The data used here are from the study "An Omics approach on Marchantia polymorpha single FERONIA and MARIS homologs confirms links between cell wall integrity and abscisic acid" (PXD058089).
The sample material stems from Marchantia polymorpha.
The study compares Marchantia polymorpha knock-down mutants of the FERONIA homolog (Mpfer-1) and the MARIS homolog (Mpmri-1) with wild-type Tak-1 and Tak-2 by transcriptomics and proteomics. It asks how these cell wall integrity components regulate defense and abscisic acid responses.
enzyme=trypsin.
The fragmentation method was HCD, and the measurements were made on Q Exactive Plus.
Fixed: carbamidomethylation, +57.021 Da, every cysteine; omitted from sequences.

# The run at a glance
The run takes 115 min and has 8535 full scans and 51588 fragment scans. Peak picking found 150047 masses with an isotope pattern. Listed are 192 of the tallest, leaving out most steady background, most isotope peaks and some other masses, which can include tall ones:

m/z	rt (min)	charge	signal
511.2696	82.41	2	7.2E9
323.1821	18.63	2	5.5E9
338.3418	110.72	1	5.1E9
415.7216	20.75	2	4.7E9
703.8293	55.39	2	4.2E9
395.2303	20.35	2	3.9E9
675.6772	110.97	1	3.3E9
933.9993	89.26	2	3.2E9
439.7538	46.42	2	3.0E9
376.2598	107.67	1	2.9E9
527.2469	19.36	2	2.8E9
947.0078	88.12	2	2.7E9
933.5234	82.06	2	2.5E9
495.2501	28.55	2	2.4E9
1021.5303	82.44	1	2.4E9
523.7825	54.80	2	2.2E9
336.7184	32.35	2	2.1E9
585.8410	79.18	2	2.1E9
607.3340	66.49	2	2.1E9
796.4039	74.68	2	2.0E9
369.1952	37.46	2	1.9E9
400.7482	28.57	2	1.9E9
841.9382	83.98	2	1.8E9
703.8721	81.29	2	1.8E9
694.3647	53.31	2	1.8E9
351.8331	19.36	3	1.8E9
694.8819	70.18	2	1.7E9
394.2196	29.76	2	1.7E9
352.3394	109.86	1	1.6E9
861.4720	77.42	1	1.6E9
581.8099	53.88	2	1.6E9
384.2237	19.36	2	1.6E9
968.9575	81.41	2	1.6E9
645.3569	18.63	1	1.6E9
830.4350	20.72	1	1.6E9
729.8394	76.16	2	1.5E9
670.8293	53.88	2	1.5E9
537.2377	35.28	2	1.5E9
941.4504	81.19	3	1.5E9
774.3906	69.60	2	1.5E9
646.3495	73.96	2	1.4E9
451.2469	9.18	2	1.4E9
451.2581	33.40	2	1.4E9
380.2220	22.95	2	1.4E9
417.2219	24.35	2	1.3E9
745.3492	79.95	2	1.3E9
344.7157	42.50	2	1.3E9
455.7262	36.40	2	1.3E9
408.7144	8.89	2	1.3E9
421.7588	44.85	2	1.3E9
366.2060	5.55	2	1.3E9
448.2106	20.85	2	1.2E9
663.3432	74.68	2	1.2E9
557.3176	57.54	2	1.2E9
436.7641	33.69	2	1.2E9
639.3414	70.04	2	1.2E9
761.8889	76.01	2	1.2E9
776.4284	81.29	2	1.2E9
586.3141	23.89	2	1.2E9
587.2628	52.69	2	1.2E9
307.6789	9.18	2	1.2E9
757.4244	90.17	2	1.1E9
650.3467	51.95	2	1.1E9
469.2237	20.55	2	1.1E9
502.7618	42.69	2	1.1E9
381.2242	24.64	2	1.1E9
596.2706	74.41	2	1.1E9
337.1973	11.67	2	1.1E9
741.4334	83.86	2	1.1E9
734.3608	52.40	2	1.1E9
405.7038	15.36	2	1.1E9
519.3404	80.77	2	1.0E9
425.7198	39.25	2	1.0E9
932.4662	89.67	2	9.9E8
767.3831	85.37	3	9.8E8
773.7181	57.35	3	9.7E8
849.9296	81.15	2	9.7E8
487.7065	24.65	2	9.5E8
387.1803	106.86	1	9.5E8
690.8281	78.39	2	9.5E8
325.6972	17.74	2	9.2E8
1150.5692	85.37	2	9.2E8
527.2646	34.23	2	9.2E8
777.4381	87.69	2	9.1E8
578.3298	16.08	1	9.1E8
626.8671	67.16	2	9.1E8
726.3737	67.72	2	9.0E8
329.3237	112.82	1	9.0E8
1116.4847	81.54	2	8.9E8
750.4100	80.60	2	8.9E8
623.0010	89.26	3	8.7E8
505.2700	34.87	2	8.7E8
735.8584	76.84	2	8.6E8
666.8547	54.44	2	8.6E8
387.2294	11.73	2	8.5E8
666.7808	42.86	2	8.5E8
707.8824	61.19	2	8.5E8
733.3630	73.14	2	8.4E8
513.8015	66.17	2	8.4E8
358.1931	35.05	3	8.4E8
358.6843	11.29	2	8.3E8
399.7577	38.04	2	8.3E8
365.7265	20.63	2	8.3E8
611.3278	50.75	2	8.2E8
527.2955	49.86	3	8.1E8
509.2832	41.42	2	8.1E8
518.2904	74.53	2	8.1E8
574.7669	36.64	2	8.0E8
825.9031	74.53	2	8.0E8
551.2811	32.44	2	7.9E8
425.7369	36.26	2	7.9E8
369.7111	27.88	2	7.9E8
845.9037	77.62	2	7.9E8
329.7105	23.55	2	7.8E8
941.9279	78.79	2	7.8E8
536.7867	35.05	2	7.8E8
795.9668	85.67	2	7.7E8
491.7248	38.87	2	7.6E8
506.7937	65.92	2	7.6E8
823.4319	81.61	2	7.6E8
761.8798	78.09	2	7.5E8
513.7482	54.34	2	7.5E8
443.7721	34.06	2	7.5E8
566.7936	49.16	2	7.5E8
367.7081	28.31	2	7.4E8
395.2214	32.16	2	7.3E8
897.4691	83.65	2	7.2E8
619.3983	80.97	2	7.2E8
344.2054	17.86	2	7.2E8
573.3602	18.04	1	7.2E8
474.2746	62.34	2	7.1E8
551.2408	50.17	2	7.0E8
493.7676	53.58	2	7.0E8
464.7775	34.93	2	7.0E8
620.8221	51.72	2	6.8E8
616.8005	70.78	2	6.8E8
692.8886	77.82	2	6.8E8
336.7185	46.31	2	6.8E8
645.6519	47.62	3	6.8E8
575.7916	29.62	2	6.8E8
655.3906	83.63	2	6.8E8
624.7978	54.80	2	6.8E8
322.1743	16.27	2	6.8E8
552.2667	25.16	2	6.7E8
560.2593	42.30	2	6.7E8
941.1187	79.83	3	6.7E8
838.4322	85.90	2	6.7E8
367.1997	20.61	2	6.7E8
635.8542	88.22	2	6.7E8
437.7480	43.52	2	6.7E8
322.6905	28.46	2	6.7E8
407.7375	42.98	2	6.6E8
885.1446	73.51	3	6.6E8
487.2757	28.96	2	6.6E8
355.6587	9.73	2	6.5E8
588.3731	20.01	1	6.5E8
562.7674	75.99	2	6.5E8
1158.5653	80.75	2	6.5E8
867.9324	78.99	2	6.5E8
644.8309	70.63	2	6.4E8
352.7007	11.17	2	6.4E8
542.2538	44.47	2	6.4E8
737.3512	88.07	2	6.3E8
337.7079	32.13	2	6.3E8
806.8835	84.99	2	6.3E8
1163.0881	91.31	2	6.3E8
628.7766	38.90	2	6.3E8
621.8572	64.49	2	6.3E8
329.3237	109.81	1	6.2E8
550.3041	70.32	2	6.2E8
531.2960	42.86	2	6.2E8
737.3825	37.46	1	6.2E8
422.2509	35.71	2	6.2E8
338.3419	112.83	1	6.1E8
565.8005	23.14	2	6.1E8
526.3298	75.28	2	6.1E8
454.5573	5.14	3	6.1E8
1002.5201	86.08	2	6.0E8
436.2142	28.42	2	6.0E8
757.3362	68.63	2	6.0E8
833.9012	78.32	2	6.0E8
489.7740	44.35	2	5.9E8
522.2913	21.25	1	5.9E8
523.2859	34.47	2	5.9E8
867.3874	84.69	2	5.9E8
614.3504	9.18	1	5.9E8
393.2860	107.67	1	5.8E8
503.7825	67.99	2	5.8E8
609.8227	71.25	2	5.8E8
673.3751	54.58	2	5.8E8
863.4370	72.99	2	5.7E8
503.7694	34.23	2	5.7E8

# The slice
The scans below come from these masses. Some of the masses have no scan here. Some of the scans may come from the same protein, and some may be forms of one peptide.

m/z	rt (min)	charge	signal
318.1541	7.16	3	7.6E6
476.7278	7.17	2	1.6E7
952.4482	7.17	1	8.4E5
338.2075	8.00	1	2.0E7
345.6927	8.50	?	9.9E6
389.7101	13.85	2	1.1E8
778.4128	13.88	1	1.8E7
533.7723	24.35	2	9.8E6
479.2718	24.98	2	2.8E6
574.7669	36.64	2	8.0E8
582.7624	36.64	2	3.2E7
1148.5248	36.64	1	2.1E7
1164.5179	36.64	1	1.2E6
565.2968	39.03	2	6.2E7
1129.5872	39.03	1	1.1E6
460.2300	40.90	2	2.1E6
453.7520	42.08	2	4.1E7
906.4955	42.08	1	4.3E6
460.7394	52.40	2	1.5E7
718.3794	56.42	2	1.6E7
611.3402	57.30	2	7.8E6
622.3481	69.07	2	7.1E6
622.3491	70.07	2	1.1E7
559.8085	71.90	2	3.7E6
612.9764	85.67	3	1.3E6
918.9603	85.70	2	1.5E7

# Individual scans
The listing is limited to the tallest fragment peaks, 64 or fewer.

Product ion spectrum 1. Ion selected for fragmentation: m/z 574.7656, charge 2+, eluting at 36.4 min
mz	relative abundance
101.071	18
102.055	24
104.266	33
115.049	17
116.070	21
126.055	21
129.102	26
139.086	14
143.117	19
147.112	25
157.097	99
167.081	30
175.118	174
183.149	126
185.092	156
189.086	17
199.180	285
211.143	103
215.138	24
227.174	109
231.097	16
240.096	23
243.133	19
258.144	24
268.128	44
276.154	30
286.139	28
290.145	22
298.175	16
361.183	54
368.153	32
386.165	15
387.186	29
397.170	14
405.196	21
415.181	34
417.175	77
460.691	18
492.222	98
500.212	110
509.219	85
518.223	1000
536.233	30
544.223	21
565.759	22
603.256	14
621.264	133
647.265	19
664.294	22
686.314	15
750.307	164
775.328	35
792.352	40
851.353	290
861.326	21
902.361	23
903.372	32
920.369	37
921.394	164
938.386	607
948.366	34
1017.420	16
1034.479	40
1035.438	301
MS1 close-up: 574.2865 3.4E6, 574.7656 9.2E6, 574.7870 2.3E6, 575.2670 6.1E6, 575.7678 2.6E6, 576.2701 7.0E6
Ion assignments: 175.118 = y1 +R, 290.145 = y2 +D, 361.183 = y3 +A, 492.222 = y4 +M, 621.264 = y5 +E, 750.307 = y6 +E, 851.353 = y7 +T, 938.386 = y8 +S, 1035.438 = y9 +P, 518.223 = y9++, 211.143 = b2 +IP, 298.175 = b3 +S, 603.256 = y5-H2O, 417.175 = y7-H2O++, 920.369 = y8-H2O, 460.691 = y8-H2O++, 1017.420 = y9-H2O, 509.219 = y9-H2O++, 183.149 = a2, 565.759 = p-H2O++, 157.097 = int(PS-CO), 167.081 = int(PS-H2O), 185.092 = int(PS), 189.086 = int(ST), 231.097 = int(TE), 268.128 = int(PST-H2O), 286.139 = int(PST), 415.181 = int(PSTE), 544.223 = int(PSTEE), 102.055 = Imm-E
Suggested sequence: IPSTEEMADR
Estimated confidence: 99%
From: 5-methyltetrahydropteroyltriglutamate--homocysteine S-methyltransferase (Mp_1g04570, A0AAF6ALH6)

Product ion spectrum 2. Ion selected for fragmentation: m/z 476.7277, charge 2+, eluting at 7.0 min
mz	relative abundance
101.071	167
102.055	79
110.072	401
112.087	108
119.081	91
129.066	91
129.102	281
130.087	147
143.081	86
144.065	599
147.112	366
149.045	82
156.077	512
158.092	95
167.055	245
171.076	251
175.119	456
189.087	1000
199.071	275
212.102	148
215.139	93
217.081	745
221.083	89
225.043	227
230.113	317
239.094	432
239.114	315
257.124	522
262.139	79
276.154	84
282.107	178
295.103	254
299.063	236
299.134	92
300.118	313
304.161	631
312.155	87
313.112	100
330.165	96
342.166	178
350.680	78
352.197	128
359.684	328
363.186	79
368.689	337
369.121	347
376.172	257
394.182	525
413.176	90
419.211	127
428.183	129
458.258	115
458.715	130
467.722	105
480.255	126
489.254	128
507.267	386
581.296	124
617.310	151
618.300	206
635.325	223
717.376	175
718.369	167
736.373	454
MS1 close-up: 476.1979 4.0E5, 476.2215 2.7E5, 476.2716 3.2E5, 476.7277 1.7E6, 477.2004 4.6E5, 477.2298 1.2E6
Ion assignments: 156.077 = y1 +H, 257.124 = y2 +T, 394.182 = y3 +H, 507.267 = y4 +I, 635.325 = y5 +Q, 736.373 = y6 +T, 368.689 = y6++, 419.211 = y7++ +T, 217.081 = b2 +DT, 239.114 = y2-H2O, 376.172 = y3-H2O, 489.254 = y4-H2O, 617.310 = y5-H2O, 618.300 = y5-NH3, 359.684 = y6-H2O++, 199.071 = b2-H2O, 300.118 = b3-H2O, 189.087 = a2, 467.722 = p-H2O++, 212.102 = int(TQ-H2O), 230.113 = int(TQ), 352.197 = int(IHT), 480.255 = int(TQIH), 101.071 = Imm-Q, 110.072 = Imm-H
Suggested sequence: DTTQIHTH
Estimated confidence: 99%
From: 5-methyltetrahydropteroyltriglutamate--homocysteine S-methyltransferase (Mp_1g04570, A0AAF6ALH6)

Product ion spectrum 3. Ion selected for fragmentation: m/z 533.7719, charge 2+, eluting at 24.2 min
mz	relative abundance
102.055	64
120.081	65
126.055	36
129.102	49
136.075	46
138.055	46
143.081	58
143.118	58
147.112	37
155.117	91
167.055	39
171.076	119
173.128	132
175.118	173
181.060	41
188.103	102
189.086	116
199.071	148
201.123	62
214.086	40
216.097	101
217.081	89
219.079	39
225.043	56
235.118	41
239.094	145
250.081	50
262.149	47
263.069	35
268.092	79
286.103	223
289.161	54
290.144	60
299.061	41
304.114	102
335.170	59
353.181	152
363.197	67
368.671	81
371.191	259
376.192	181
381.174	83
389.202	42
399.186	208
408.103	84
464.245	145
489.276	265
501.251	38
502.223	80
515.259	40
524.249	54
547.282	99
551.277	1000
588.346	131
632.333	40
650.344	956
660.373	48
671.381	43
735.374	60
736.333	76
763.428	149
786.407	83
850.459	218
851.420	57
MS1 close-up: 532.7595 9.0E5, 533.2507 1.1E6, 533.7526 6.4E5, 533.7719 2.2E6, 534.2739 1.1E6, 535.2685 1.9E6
Ion assignments: 175.118 = y1 +R, 262.149 = y2 +S, 363.197 = y3 +T, 464.245 = y4 +T, 551.277 = y5 +S, 650.344 = y6 +V, 763.428 = y7 +I, 850.459 = y8 +S, 217.081 = b2 +ES, 304.114 = b3 +S, 632.333 = y6-H2O, 199.071 = b2-H2O, 286.103 = b3-H2O, 399.186 = b4-H2O, 102.055 = a1, 189.086 = a2, 173.128 = int(SI-CO), 201.123 = int(SI), 389.202 = int(VSTT)
Suggested sequence: ESSIVSTTSR
Estimated confidence: 99%
From: PsbP C-terminal domain-containing protein (AXG93_1881s1140, A0A176W5A0)

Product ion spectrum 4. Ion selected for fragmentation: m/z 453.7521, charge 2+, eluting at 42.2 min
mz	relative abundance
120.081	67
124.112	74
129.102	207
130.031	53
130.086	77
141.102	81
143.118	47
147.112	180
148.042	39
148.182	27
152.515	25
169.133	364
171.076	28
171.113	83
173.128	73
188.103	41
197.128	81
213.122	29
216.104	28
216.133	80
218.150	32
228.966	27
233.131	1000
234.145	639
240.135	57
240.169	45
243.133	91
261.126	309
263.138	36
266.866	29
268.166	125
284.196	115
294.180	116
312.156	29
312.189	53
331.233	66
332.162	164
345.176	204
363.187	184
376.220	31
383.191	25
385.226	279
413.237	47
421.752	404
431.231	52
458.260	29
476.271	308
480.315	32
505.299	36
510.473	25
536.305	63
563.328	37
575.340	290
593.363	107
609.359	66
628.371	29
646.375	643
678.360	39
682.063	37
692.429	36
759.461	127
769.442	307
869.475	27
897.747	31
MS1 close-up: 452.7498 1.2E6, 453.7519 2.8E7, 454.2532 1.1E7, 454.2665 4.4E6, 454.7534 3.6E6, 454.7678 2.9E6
Ion assignments: 147.112 = y1 +K, 234.145 = y2 +S, 363.187 = y3 +E, 476.271 = y4 +L, 575.340 = y5 +V, 646.375 = y6 +A, 759.461 = y7 +L, 261.126 = b2 +M[+15.9949]L, 332.162 = b3 +A, 431.231 = b4 +V, 129.102 = y1-H2O, 130.086 = y1-NH3, 216.133 = y2-H2O, 345.176 = y3-H2O, 458.260 = y4-H2O, 628.371 = y6-H2O, 197.128 = b2-CH4SO, 268.166 = b3-CH4SO, 480.315 = b5-CH4SO, 609.359 = b6-CH4SO, 233.131 = a2, 421.752 = p-CH4SO++, 143.118 = int(AV-CO), 171.113 = int(AV), 243.133 = int(LE), 284.196 = int(LAV), 413.237 = int(AVLE)
Suggested sequence: M[+15.9949]LAVLESK
Estimated confidence: 99%
From: 5-methyltetrahydropteroyltriglutamate--homocysteine S-methyltransferase (Mp_1g04570, A0AAF6ALH6)

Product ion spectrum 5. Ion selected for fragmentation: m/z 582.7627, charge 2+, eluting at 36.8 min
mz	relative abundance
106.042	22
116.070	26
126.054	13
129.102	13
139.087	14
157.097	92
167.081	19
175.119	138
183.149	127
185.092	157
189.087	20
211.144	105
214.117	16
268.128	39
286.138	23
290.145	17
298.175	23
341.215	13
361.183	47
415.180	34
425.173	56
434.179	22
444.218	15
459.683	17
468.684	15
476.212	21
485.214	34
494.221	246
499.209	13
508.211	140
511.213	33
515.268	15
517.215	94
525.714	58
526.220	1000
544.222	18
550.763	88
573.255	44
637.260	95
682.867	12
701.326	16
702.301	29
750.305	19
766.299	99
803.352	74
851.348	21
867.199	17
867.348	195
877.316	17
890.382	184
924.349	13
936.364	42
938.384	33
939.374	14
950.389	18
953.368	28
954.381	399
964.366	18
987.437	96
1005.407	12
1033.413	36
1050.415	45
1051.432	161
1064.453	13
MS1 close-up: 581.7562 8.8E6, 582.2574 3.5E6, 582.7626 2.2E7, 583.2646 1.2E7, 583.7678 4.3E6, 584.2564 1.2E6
Compared with scan 1, the neutral mass is about 15.99 Da heavier. Recurring here: scan 1's b2, b3, y1, y2 and y3. Shifted by that mass: that scan's y4 to 508.211, y5 to 637.260, y6 to 766.299, y7 to 867.348, y8 to 954.381.
Ion assignments: 175.119 = y1 +R, 290.145 = y2 +D, 361.183 = y3 +A, 508.211 = y4 +M[+15.9949], 637.260 = y5 +E, 766.299 = y6 +E, 867.348 = y7 +T, 434.179 = y7++, 954.381 = y8 +S, 1051.432 = y9 +P, 526.220 = y9++, 211.144 = b2 +IP, 298.175 = b3 +S, 444.218 = y4-CH4SO, 702.301 = y6-CH4SO, 803.352 = y7-CH4SO, 425.173 = y7-H2O++, 890.382 = y8-CH4SO, 936.364 = y8-H2O, 468.684 = y8-H2O++, 987.437 = y9-CH4SO, 1033.413 = y9-H2O, 494.221 = y9-CH4SO++, 517.215 = y9-H2O++, 183.149 = a2, 550.763 = p-CH4SO++, 157.097 = int(PS-CO), 167.081 = int(PS-H2O), 185.092 = int(PS), 189.087 = int(ST), 268.128 = int(PST-H2O), 286.138 = int(PST), 415.180 = int(PSTE), 544.222 = int(PSTEE)
Suggested sequence: IPSTEEM[+15.9949]ADR
Estimated confidence: 99%
From: 5-methyltetrahydropteroyltriglutamate--homocysteine S-methyltransferase (Mp_1g04570, A0AAF6ALH6)

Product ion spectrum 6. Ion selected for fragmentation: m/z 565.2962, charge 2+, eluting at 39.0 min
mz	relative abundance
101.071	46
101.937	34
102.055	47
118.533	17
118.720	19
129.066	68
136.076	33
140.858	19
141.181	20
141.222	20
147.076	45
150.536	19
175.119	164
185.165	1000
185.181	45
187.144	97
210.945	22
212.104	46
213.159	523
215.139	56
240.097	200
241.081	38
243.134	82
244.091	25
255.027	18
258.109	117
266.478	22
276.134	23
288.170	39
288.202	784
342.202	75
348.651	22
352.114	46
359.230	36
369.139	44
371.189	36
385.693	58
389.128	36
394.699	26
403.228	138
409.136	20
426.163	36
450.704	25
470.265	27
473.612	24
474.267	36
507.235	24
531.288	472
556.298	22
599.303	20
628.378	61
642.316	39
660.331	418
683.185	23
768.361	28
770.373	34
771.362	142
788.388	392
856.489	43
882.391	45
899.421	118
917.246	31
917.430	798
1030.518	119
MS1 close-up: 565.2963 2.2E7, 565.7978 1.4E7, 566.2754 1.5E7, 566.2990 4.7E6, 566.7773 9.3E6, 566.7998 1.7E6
Ion assignments: 175.119 = y1 +R, 288.202 = y2 +L, 403.228 = y3 +D, 474.267 = y4 +A, 531.288 = y5 +G, 660.331 = y6 +E, 788.388 = y7 +Q, 394.699 = y7++, 917.430 = y8 +E, 1030.518 = y9 +L, 213.159 = b2 +VL, 342.202 = b3 +E, 470.265 = b4 +Q, 599.303 = b5 +E, 642.316 = y6-H2O, 770.373 = y7-H2O, 771.362 = y7-NH3, 385.693 = y7-H2O++, 899.421 = y8-H2O, 450.704 = y8-NH3++, 185.165 = a2, 129.066 = int(GA), 215.139 = int(LE-CO), 240.097 = int(EQ-H2O), 243.134 = int(LE), 244.091 = int(GAD), 258.109 = int(EQ), 371.189 = int(LEQ), 101.071 = Imm-Q, 102.055 = Imm-E
Suggested sequence: VLEQEGADLR
Estimated confidence: 99%
From: PsbP C-terminal domain-containing protein (AXG93_1881s1140, A0A176W5A0)

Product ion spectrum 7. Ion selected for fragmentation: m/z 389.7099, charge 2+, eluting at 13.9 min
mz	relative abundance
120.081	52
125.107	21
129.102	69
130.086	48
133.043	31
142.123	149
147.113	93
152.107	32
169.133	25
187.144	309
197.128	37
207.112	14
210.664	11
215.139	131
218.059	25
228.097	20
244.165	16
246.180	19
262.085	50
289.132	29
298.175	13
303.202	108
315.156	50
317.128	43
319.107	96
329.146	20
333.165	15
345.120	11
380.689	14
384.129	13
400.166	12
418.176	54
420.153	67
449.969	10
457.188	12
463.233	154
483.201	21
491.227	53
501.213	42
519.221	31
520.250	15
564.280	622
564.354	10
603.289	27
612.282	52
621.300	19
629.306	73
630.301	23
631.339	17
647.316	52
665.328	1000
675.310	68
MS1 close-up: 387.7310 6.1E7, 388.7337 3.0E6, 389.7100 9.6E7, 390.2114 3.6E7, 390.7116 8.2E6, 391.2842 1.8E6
Ion assignments: 147.113 = y1 +K, 246.180 = y2 +V, 303.202 = y3 +G, 463.233 = y4 +C, 564.280 = y5 +T, 665.328 = y6 +T, 333.165 = y6++, 215.139 = b2 +IT, 129.102 = y1-H2O, 130.086 = y1-NH3, 647.316 = y6-H2O, 197.128 = b2-H2O, 298.175 = b3-H2O, 187.144 = a2, 218.059 = int(CG), 262.085 = int(TC), 317.128 = int(CGV), 319.107 = int(TCG), 418.176 = int(TCGV), 420.153 = int(TTCG), 133.043 = Imm-C(cam)
Suggested sequence: ITTCGVK
Estimated confidence: 99%
From: 5-methyltetrahydropteroyltriglutamate--homocysteine S-methyltransferase (Mp_1g04570, A0AAF6ALH6)

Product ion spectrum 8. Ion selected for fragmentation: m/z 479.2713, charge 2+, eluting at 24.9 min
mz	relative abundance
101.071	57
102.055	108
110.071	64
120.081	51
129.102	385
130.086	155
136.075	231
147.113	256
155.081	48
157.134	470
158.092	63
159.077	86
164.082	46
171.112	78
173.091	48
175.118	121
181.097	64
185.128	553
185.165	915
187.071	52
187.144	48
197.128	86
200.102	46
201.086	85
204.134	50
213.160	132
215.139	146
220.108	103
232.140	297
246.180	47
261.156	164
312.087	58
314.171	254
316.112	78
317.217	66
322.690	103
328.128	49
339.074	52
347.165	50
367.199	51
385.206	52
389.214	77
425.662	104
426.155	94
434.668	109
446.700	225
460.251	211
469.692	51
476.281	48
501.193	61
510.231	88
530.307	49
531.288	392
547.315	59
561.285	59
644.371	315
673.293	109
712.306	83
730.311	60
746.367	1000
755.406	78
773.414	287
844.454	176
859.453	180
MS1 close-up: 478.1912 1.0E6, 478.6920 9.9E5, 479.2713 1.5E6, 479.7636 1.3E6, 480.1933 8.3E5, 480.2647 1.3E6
Ion assignments: 147.113 = y1 +K, 261.156 = y2 +N, 389.214 = y3 +Q, 460.251 = y4 +A, 531.288 = y5 +A, 644.371 = y6 +I, 322.690 = y6++, 773.414 = y7 +E, 844.454 = y8 +A, 185.128 = b2 +LA, 314.171 = b3 +E, 129.102 = y1-H2O, 130.086 = y1-NH3, 755.406 = y7-H2O, 157.134 = a2, 385.206 = int(AEIA), 101.071 = Imm-Q, 102.055 = Imm-E
Suggested sequence: LAEIAAQNK
Estimated confidence: 99%
From: Cytochrome P450 (AXG93_3218s1280, A0A176WJC2)

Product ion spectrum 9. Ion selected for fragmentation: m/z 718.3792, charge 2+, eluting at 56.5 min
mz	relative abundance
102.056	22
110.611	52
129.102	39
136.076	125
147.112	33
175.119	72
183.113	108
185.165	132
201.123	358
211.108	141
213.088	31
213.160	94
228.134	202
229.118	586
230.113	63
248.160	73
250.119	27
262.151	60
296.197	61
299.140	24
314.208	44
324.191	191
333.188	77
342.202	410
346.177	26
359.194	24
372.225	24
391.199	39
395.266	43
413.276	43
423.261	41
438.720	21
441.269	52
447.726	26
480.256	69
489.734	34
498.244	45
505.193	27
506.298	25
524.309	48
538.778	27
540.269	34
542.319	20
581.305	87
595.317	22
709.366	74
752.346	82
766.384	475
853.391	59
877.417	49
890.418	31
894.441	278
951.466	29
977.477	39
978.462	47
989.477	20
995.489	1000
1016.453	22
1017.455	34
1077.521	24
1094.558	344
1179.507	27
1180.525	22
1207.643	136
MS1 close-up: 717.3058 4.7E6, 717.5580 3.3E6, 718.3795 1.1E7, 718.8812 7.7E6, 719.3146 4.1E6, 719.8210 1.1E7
Ion assignments: 175.119 = y1 +R, 262.151 = y2 +S, 333.188 = y3 +A, 480.256 = y4 +F, 581.305 = y5 +T, 709.366 = y6 +Q, 766.384 = y7 +G, 894.441 = y8 +Q, 447.726 = y8++, 995.489 = y9 +T, 498.244 = y9++, 1094.558 = y10 +V, 1207.643 = y11 +L, 229.118 = b2 +EV, 342.202 = b3 +L, 441.269 = b4 +V, 542.319 = b5 +T, 346.177 = y6-H2O++, 877.417 = y8-NH3, 438.720 = y8-H2O++, 977.477 = y9-H2O, 978.462 = y9-NH3, 489.734 = y9-NH3++, 538.778 = y10-H2O++, 595.317 = y11-H2O++, 211.108 = b2-H2O, 324.191 = b3-H2O, 423.261 = b4-H2O, 524.309 = b5-H2O, 102.056 = a1, 201.123 = a2, 314.208 = a3, 413.276 = a4, 185.165 = int(VL-CO), 213.160 = int(VL), 230.113 = int(TQ)
Suggested sequence: EVLVTQGQTFASR
Estimated confidence: 99%
From: Cytochrome P450 (AXG93_3218s1280, A0A176WJC2)

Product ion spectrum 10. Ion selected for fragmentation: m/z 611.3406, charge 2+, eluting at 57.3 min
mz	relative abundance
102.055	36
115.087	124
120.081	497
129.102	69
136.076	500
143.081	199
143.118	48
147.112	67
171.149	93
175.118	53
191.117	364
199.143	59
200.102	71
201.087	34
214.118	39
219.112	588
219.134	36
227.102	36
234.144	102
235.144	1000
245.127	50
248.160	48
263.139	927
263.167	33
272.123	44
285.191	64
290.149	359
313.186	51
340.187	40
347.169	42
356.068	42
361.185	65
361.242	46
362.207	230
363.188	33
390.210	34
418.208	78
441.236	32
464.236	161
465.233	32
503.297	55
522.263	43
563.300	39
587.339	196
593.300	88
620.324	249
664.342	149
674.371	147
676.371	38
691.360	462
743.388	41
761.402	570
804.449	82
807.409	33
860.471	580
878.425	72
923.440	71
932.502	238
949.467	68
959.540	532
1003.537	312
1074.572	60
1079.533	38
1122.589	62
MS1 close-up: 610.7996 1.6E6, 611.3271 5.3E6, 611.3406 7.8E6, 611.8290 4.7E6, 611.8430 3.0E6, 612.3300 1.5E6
Ion assignments: 147.112 = y1 +K, 248.160 = y2 +T, 361.242 = y3 +L, 587.339 = y5 +PE, 674.371 = y6 +S, 761.402 = y7 +S, 860.471 = y8 +V, 959.540 = y9 +V, 263.139 = b2 +VY, 362.207 = b3 +V, 129.102 = y1-H2O, 743.388 = y7-H2O, 245.127 = b2-H2O, 235.144 = a2, 171.149 = int(VV-CO), 199.143 = int(VV), 227.102 = int(PE), 272.123 = int(SSP), 340.187 = int(PEL), 441.236 = int(PELT), 102.055 = Imm-E, 136.076 = Imm-Y
Suggested sequence: VYVVSSPELTK
Estimated confidence: 99%
From: Cytochrome P450 (AXG93_3218s1280, A0A176WJC2)
Likely also present: FAAAGIAGVTESK/2 at m/z 611.33, with 219.112 = b2, 234.144 = y2, 290.149 = b3, 361.185 = b4, 363.188 = y3, 418.208 = b5, 464.236 = y4, 563.300 = y5, 620.324 = y6, 691.360 = y7, 804.449 = y8, 932.502 = y10, 1003.537 = y11, 1074.572 = y12

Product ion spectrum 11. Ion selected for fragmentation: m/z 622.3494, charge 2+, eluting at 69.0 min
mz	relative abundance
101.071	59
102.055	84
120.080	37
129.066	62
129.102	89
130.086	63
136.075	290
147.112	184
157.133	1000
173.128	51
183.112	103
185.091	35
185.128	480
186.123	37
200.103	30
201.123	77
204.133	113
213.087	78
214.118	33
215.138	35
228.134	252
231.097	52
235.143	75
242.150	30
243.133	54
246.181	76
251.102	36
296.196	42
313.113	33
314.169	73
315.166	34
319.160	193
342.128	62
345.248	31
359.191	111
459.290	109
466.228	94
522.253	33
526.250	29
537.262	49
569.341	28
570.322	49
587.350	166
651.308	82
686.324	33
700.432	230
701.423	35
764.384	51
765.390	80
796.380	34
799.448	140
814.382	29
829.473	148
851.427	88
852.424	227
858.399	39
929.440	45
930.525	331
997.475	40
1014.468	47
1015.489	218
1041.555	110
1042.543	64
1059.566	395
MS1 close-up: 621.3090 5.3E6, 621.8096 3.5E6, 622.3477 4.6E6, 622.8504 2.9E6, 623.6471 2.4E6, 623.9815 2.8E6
Ion assignments: 147.112 = y1 +K, 246.181 = y2 +V, 345.248 = y3 +V, 459.290 = y4 +N, 587.350 = y5 +Q, 700.432 = y6 +I, 829.473 = y7 +E, 930.525 = y8 +T, 1059.566 = y9 +Q[+0.9840], 185.128 = b2 +AI, 314.169 = b3 +Q[+0.9840], 129.102 = y1-H2O, 130.086 = y1-NH3, 570.322 = y5-NH3, 1041.555 = y9-H2O, 1042.543 = y9-NH3, 526.250 = b5-H2O, 157.133 = a2, 186.123 = int(NV-CO), 213.087 = int(Q[+0.9840]T-H2O), 214.118 = int(NV), 215.138 = int(IQ[+0.9840]-CO), 231.097 = int(Q[+0.9840]T), 242.150 = int(IQ), 243.133 = int(IQ[+0.9840]), 101.071 = Imm-Q, 102.055 = Imm-E
Suggested sequence: AIQ[+0.9840]TEIQNVVK
Estimated confidence: 99%
From: 5-methyltetrahydropteroyltriglutamate--homocysteine S-methyltransferase (Mp_1g04570, A0AAF6ALH6)

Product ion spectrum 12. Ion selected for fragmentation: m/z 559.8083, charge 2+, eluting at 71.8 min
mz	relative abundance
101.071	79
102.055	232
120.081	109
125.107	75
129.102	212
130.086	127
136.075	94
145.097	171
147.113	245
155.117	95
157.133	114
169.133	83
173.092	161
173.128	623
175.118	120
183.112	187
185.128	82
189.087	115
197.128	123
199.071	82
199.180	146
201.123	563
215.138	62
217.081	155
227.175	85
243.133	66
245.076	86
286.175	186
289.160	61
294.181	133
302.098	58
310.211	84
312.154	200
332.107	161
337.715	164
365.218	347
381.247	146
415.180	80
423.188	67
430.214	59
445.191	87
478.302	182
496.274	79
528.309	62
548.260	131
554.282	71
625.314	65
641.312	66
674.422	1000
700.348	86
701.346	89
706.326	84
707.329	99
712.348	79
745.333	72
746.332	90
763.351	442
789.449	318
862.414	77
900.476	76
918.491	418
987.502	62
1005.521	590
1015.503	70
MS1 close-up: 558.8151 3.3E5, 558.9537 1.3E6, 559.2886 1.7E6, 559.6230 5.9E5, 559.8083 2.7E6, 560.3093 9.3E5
Ion assignments: 147.113 = y1 +K, 294.181 = y2 +F, 365.218 = y3 +A, 478.302 = y4 +I, 674.422 = y6 +PV, 337.715 = y6++, 789.449 = y7 +D, 918.491 = y8 +E, 1005.521 = y9 +S, 201.123 = b2 +LS, 445.191 = b4 +ED, 641.312 = b6 +PV, 129.102 = y1-H2O, 130.086 = y1-NH3, 900.476 = y8-H2O, 183.112 = b2-H2O, 312.154 = b3-H2O, 173.128 = a2, 157.133 = int(IA-CO), 169.133 = int(PV-CO), 185.128 = int(IA), 189.087 = int(SE-CO), 197.128 = int(PV), 199.071 = int(SE-H2O), 217.081 = int(SE), 245.076 = int(ED), 310.211 = int(PVI), 332.107 = int(SED), 381.247 = int(PVIA), 102.055 = Imm-E, 120.081 = Imm-F
Suggested sequence: LSEDPVIAFK
Estimated confidence: 99%
From: Glycoside hydrolase family 19 catalytic domain-containing protein (Mp_4g23630, A0AAF6BD17)
Likely also present: TAIIEGDIVGGTCVNR/3 at m/z 558.95, with 173.092 = b2, 175.118 = y1, 286.175 = b3, 289.160 = y2, 548.260 = y4, 700.348 = b7, 706.326 = y6, 763.351 = y7, 862.414 = y8

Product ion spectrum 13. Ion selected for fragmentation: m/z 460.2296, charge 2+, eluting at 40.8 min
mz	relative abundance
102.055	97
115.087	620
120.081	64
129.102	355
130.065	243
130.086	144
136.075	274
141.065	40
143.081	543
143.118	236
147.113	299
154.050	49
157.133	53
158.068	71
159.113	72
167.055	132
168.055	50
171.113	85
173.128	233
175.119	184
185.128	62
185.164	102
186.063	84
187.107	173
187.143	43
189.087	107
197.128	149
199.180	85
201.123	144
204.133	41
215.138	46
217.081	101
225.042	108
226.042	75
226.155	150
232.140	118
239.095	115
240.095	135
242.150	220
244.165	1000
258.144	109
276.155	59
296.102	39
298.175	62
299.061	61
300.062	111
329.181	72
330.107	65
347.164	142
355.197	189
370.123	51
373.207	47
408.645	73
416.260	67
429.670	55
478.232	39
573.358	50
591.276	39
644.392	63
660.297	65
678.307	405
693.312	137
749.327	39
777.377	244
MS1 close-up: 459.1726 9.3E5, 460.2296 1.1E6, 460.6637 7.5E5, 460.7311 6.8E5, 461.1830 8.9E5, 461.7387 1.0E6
Ion assignments: 147.113 = y1 +K, 244.165 = y2 +P, 373.207 = y3 +E, 591.276 = y4 +W[+31.9898], 678.307 = y5 +S, 777.377 = y6 +V, 143.081 = b2 +AA, 242.150 = b3 +V, 329.181 = b4 +S, 129.102 = y1-H2O, 130.086 = y1-NH3, 226.155 = y2-H2O, 355.197 = y3-H2O, 660.297 = y5-H2O, 115.087 = a2, 143.118 = int(AV-CO), 159.113 = int(VS-CO), 171.113 = int(AV), 187.107 = int(VS), 258.144 = int(AVS), 102.055 = Imm-E
Suggested sequence: AAVSW[+31.9898]EPK
Estimated confidence: 90%
From: S-(hydroxymethyl)glutathione dehydrogenase (AXG93_4368s1370, A0A176VY34)

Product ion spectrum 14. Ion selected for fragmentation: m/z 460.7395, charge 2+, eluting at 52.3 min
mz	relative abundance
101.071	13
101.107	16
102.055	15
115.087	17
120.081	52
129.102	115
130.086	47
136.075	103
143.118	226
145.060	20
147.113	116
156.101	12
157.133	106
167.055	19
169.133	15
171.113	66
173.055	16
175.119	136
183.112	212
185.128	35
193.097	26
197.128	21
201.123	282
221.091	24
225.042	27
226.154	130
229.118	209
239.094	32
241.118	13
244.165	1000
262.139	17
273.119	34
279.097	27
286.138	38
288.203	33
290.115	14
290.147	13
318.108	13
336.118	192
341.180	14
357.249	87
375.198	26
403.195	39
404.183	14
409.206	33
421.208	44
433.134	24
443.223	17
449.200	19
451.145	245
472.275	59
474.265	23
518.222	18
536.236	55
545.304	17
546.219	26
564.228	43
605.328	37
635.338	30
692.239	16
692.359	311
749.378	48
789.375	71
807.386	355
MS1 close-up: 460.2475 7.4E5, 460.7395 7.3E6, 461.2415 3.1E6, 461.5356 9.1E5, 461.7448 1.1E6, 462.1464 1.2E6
Ion assignments: 147.113 = y1 +K, 244.165 = y2 +P, 357.249 = y3 +I, 472.275 = y4 +D, 635.338 = y5 +Y, 692.359 = y6 +G, 807.386 = y7 +D, 229.118 = b2 +LD, 286.138 = b3 +G, 449.200 = b4 +Y, 564.228 = b5 +D, 129.102 = y1-H2O, 130.086 = y1-NH3, 226.154 = y2-H2O, 789.375 = y7-H2O, 546.219 = b5-H2O, 201.123 = a2, 421.208 = a4, 536.236 = a5, 145.060 = int(DG-CO), 173.055 = int(DG), 193.097 = int(GY-CO), 221.091 = int(GY), 279.097 = int(YD), 336.118 = int(DGY), 451.145 = int(DGYD), 101.107 = Imm-K, 136.075 = Imm-Y
Suggested sequence: LDGYDIPK
Estimated confidence: 99%
From: Cytochrome P450 (AXG93_3218s1280, A0A176WJC2)

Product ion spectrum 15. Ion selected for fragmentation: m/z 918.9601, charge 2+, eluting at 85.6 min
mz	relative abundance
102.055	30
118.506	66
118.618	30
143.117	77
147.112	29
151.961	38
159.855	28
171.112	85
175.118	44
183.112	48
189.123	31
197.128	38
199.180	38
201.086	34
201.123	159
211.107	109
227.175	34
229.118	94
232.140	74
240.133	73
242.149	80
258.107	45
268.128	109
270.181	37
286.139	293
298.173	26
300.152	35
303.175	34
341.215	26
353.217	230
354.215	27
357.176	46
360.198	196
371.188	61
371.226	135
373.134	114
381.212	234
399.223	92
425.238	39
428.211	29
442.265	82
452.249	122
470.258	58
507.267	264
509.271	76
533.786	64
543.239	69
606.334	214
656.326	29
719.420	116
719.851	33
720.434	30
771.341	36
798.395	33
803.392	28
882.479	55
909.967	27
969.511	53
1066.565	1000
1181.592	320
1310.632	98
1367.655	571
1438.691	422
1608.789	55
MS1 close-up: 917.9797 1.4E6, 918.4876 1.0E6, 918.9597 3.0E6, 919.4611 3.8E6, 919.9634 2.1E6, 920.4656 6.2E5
Ion assignments: 175.118 = y1 +R, 232.140 = y2 +G, 303.175 = y3 +A, 360.198 = y4 +G, 507.267 = y5 +F, 606.334 = y6 +V, 719.420 = y7 +I, 882.479 = y8 +Y, 969.511 = y9 +S, 1066.565 = y10 +P, 533.786 = y10++, 1181.592 = y11 +D, 1310.632 = y12 +E, 1367.655 = y13 +G, 1438.691 = y14 +A, 719.851 = y14++, 1608.789 = y16 +GL, 229.118 = b2 +EV, 286.139 = b3 +G, 399.223 = b4 +L, 470.258 = b5 +A, 656.326 = b7 +GE, 211.107 = b2-H2O, 268.128 = b3-H2O, 381.212 = b4-H2O, 452.249 = b5-H2O, 509.271 = b6-H2O, 102.055 = a1, 201.123 = a2, 371.226 = a4, 442.265 = a5, 143.117 = int(GL-CO), 171.112 = int(GL), 242.149 = int(GLA), 258.107 = int(AGE), 270.181 = int(VGL), 341.215 = int(VGLA), 373.134 = int(AGED)
Suggested sequence: EVGLAGEDPSYIVFGAGR
Estimated confidence: 99%
From: Cytochrome P450 (AXG93_3218s1280, A0A176WJC2)

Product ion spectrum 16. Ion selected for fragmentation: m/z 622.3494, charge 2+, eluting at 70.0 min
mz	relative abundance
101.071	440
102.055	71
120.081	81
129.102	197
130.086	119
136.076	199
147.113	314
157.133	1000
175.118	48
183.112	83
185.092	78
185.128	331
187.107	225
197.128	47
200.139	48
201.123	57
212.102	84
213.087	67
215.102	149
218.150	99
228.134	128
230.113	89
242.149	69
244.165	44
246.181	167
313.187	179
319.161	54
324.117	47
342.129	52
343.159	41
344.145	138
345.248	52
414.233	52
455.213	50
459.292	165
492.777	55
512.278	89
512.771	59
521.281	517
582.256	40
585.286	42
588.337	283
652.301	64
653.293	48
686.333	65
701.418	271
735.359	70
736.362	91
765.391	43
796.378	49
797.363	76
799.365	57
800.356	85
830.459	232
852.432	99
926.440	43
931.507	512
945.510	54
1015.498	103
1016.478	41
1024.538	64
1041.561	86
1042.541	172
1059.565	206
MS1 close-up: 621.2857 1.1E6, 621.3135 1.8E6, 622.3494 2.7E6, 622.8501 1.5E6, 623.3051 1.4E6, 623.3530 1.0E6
Same precursor as scan 11. A modification may sit on another residue here, which would move the fragments between the two sites. The peaks in common include that scan's b2, y1, y2, y3, y4 and y9.
Ion assignments: 147.113 = y1 +K, 246.181 = y2 +V, 345.248 = y3 +V, 459.292 = y4 +N, 588.337 = y5 +Q[+0.9840], 701.418 = y6 +I, 830.459 = y7 +E, 931.507 = y8 +T, 1059.565 = y9 +Q, 185.128 = b2 +AI, 313.187 = b3 +Q, 414.233 = b4 +T, 129.102 = y1-H2O, 130.086 = y1-NH3, 1041.561 = y9-H2O, 1042.541 = y9-NH3, 521.281 = y9-H2O++, 157.133 = a2, 212.102 = int(QT-H2O), 230.113 = int(QT), 242.149 = int(IQ), 343.159 = int(Q[+0.9840]NV), 101.071 = Imm-Q, 102.055 = Imm-E
Suggested sequence: AIQTEIQ[+0.9840]NVVK
Estimated confidence: 95%
From: 5-methyltetrahydropteroyltriglutamate--homocysteine S-methyltransferase (Mp_1g04570, A0AAF6ALH6)

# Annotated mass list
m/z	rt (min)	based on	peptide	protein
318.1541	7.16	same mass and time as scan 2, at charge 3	DTTQIHTH	5-methyltetrahydropteroyltriglutamate--homocysteine S-methyltransferase (A0AAF6ALH6)
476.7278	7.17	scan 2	DTTQIHTH	5-methyltetrahydropteroyltriglutamate--homocysteine S-methyltransferase (A0AAF6ALH6)
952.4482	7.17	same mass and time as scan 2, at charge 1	DTTQIHTH	5-methyltetrahydropteroyltriglutamate--homocysteine S-methyltransferase (A0AAF6ALH6)
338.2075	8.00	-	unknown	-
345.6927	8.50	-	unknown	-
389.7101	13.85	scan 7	ITTCGVK	5-methyltetrahydropteroyltriglutamate--homocysteine S-methyltransferase (A0AAF6ALH6)
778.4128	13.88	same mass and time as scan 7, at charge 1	ITTCGVK	5-methyltetrahydropteroyltriglutamate--homocysteine S-methyltransferase (A0AAF6ALH6)
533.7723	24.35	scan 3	ESSIVSTTSR	PsbP C-terminal domain-containing protein (A0A176W5A0)
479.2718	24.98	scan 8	LAEIAAQNK	Cytochrome P450 (A0A176WJC2)
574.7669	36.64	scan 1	IPSTEEMADR	5-methyltetrahydropteroyltriglutamate--homocysteine S-methyltransferase (A0AAF6ALH6)
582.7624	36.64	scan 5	IPSTEEM[+15.9949]ADR	5-methyltetrahydropteroyltriglutamate--homocysteine S-methyltransferase (A0AAF6ALH6)
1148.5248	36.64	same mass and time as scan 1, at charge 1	IPSTEEMADR	5-methyltetrahydropteroyltriglutamate--homocysteine S-methyltransferase (A0AAF6ALH6)
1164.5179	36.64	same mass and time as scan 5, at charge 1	IPSTEEM[+15.9949]ADR	5-methyltetrahydropteroyltriglutamate--homocysteine S-methyltransferase (A0AAF6ALH6)
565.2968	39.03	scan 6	VLEQEGADLR	PsbP C-terminal domain-containing protein (A0A176W5A0)
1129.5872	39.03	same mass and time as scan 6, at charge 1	VLEQEGADLR	PsbP C-terminal domain-containing protein (A0A176W5A0)
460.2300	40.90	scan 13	AAVSW[+31.9898]EPK	S-(hydroxymethyl)glutathione dehydrogenase (A0A176VY34)
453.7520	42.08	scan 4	M[+15.9949]LAVLESK	5-methyltetrahydropteroyltriglutamate--homocysteine S-methyltransferase (A0AAF6ALH6)
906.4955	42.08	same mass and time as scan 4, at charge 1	M[+15.9949]LAVLESK	5-methyltetrahydropteroyltriglutamate--homocysteine S-methyltransferase (A0AAF6ALH6)
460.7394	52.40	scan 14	LDGYDIPK	Cytochrome P450 (A0A176WJC2)
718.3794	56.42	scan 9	EVLVTQGQTFASR	Cytochrome P450 (A0A176WJC2)
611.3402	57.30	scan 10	VYVVSSPELTK	Cytochrome P450 (A0A176WJC2)
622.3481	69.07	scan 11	AIQ[+0.9840]TEIQNVVK	5-methyltetrahydropteroyltriglutamate--homocysteine S-methyltransferase (A0AAF6ALH6)
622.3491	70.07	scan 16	AIQTEIQ[+0.9840]NVVK	5-methyltetrahydropteroyltriglutamate--homocysteine S-methyltransferase (A0AAF6ALH6)
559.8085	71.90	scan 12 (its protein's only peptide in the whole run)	LSEDPVIAFK	Glycoside hydrolase family 19 catalytic domain-containing protein (A0AAF6BD17) (rests on one peptide)
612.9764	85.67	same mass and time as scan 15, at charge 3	EVGLAGEDPSYIVFGAGR	Cytochrome P450 (A0A176WJC2)
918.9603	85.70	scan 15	EVGLAGEDPSYIVFGAGR	Cytochrome P450 (A0A176WJC2)

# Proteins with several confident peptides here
- Scans 1, 2, 4, 5, 7, 11 and 16: 5 peptides of 5-methyltetrahydropteroyltriglutamate--homocysteine S-methyltransferase (Mp_1g04570, A0AAF6ALH6). These scans cover residues 546-556, 713-727, 785-794 and 798-805 of its 845 residues.
- Scans 3 and 6: 2 peptides of PsbP C-terminal domain-containing protein (AXG93_1881s1140, A0A176W5A0). These scans cover residues 175-184 and 247-256 of its 269 residues.
- Scans 8, 9, 10, 14 and 15: 5 peptides of Cytochrome P450 (AXG93_3218s1280, A0A176WJC2). These scans cover residues 73-81, 95-118, 400-407 and 440-457 of its 516 residues.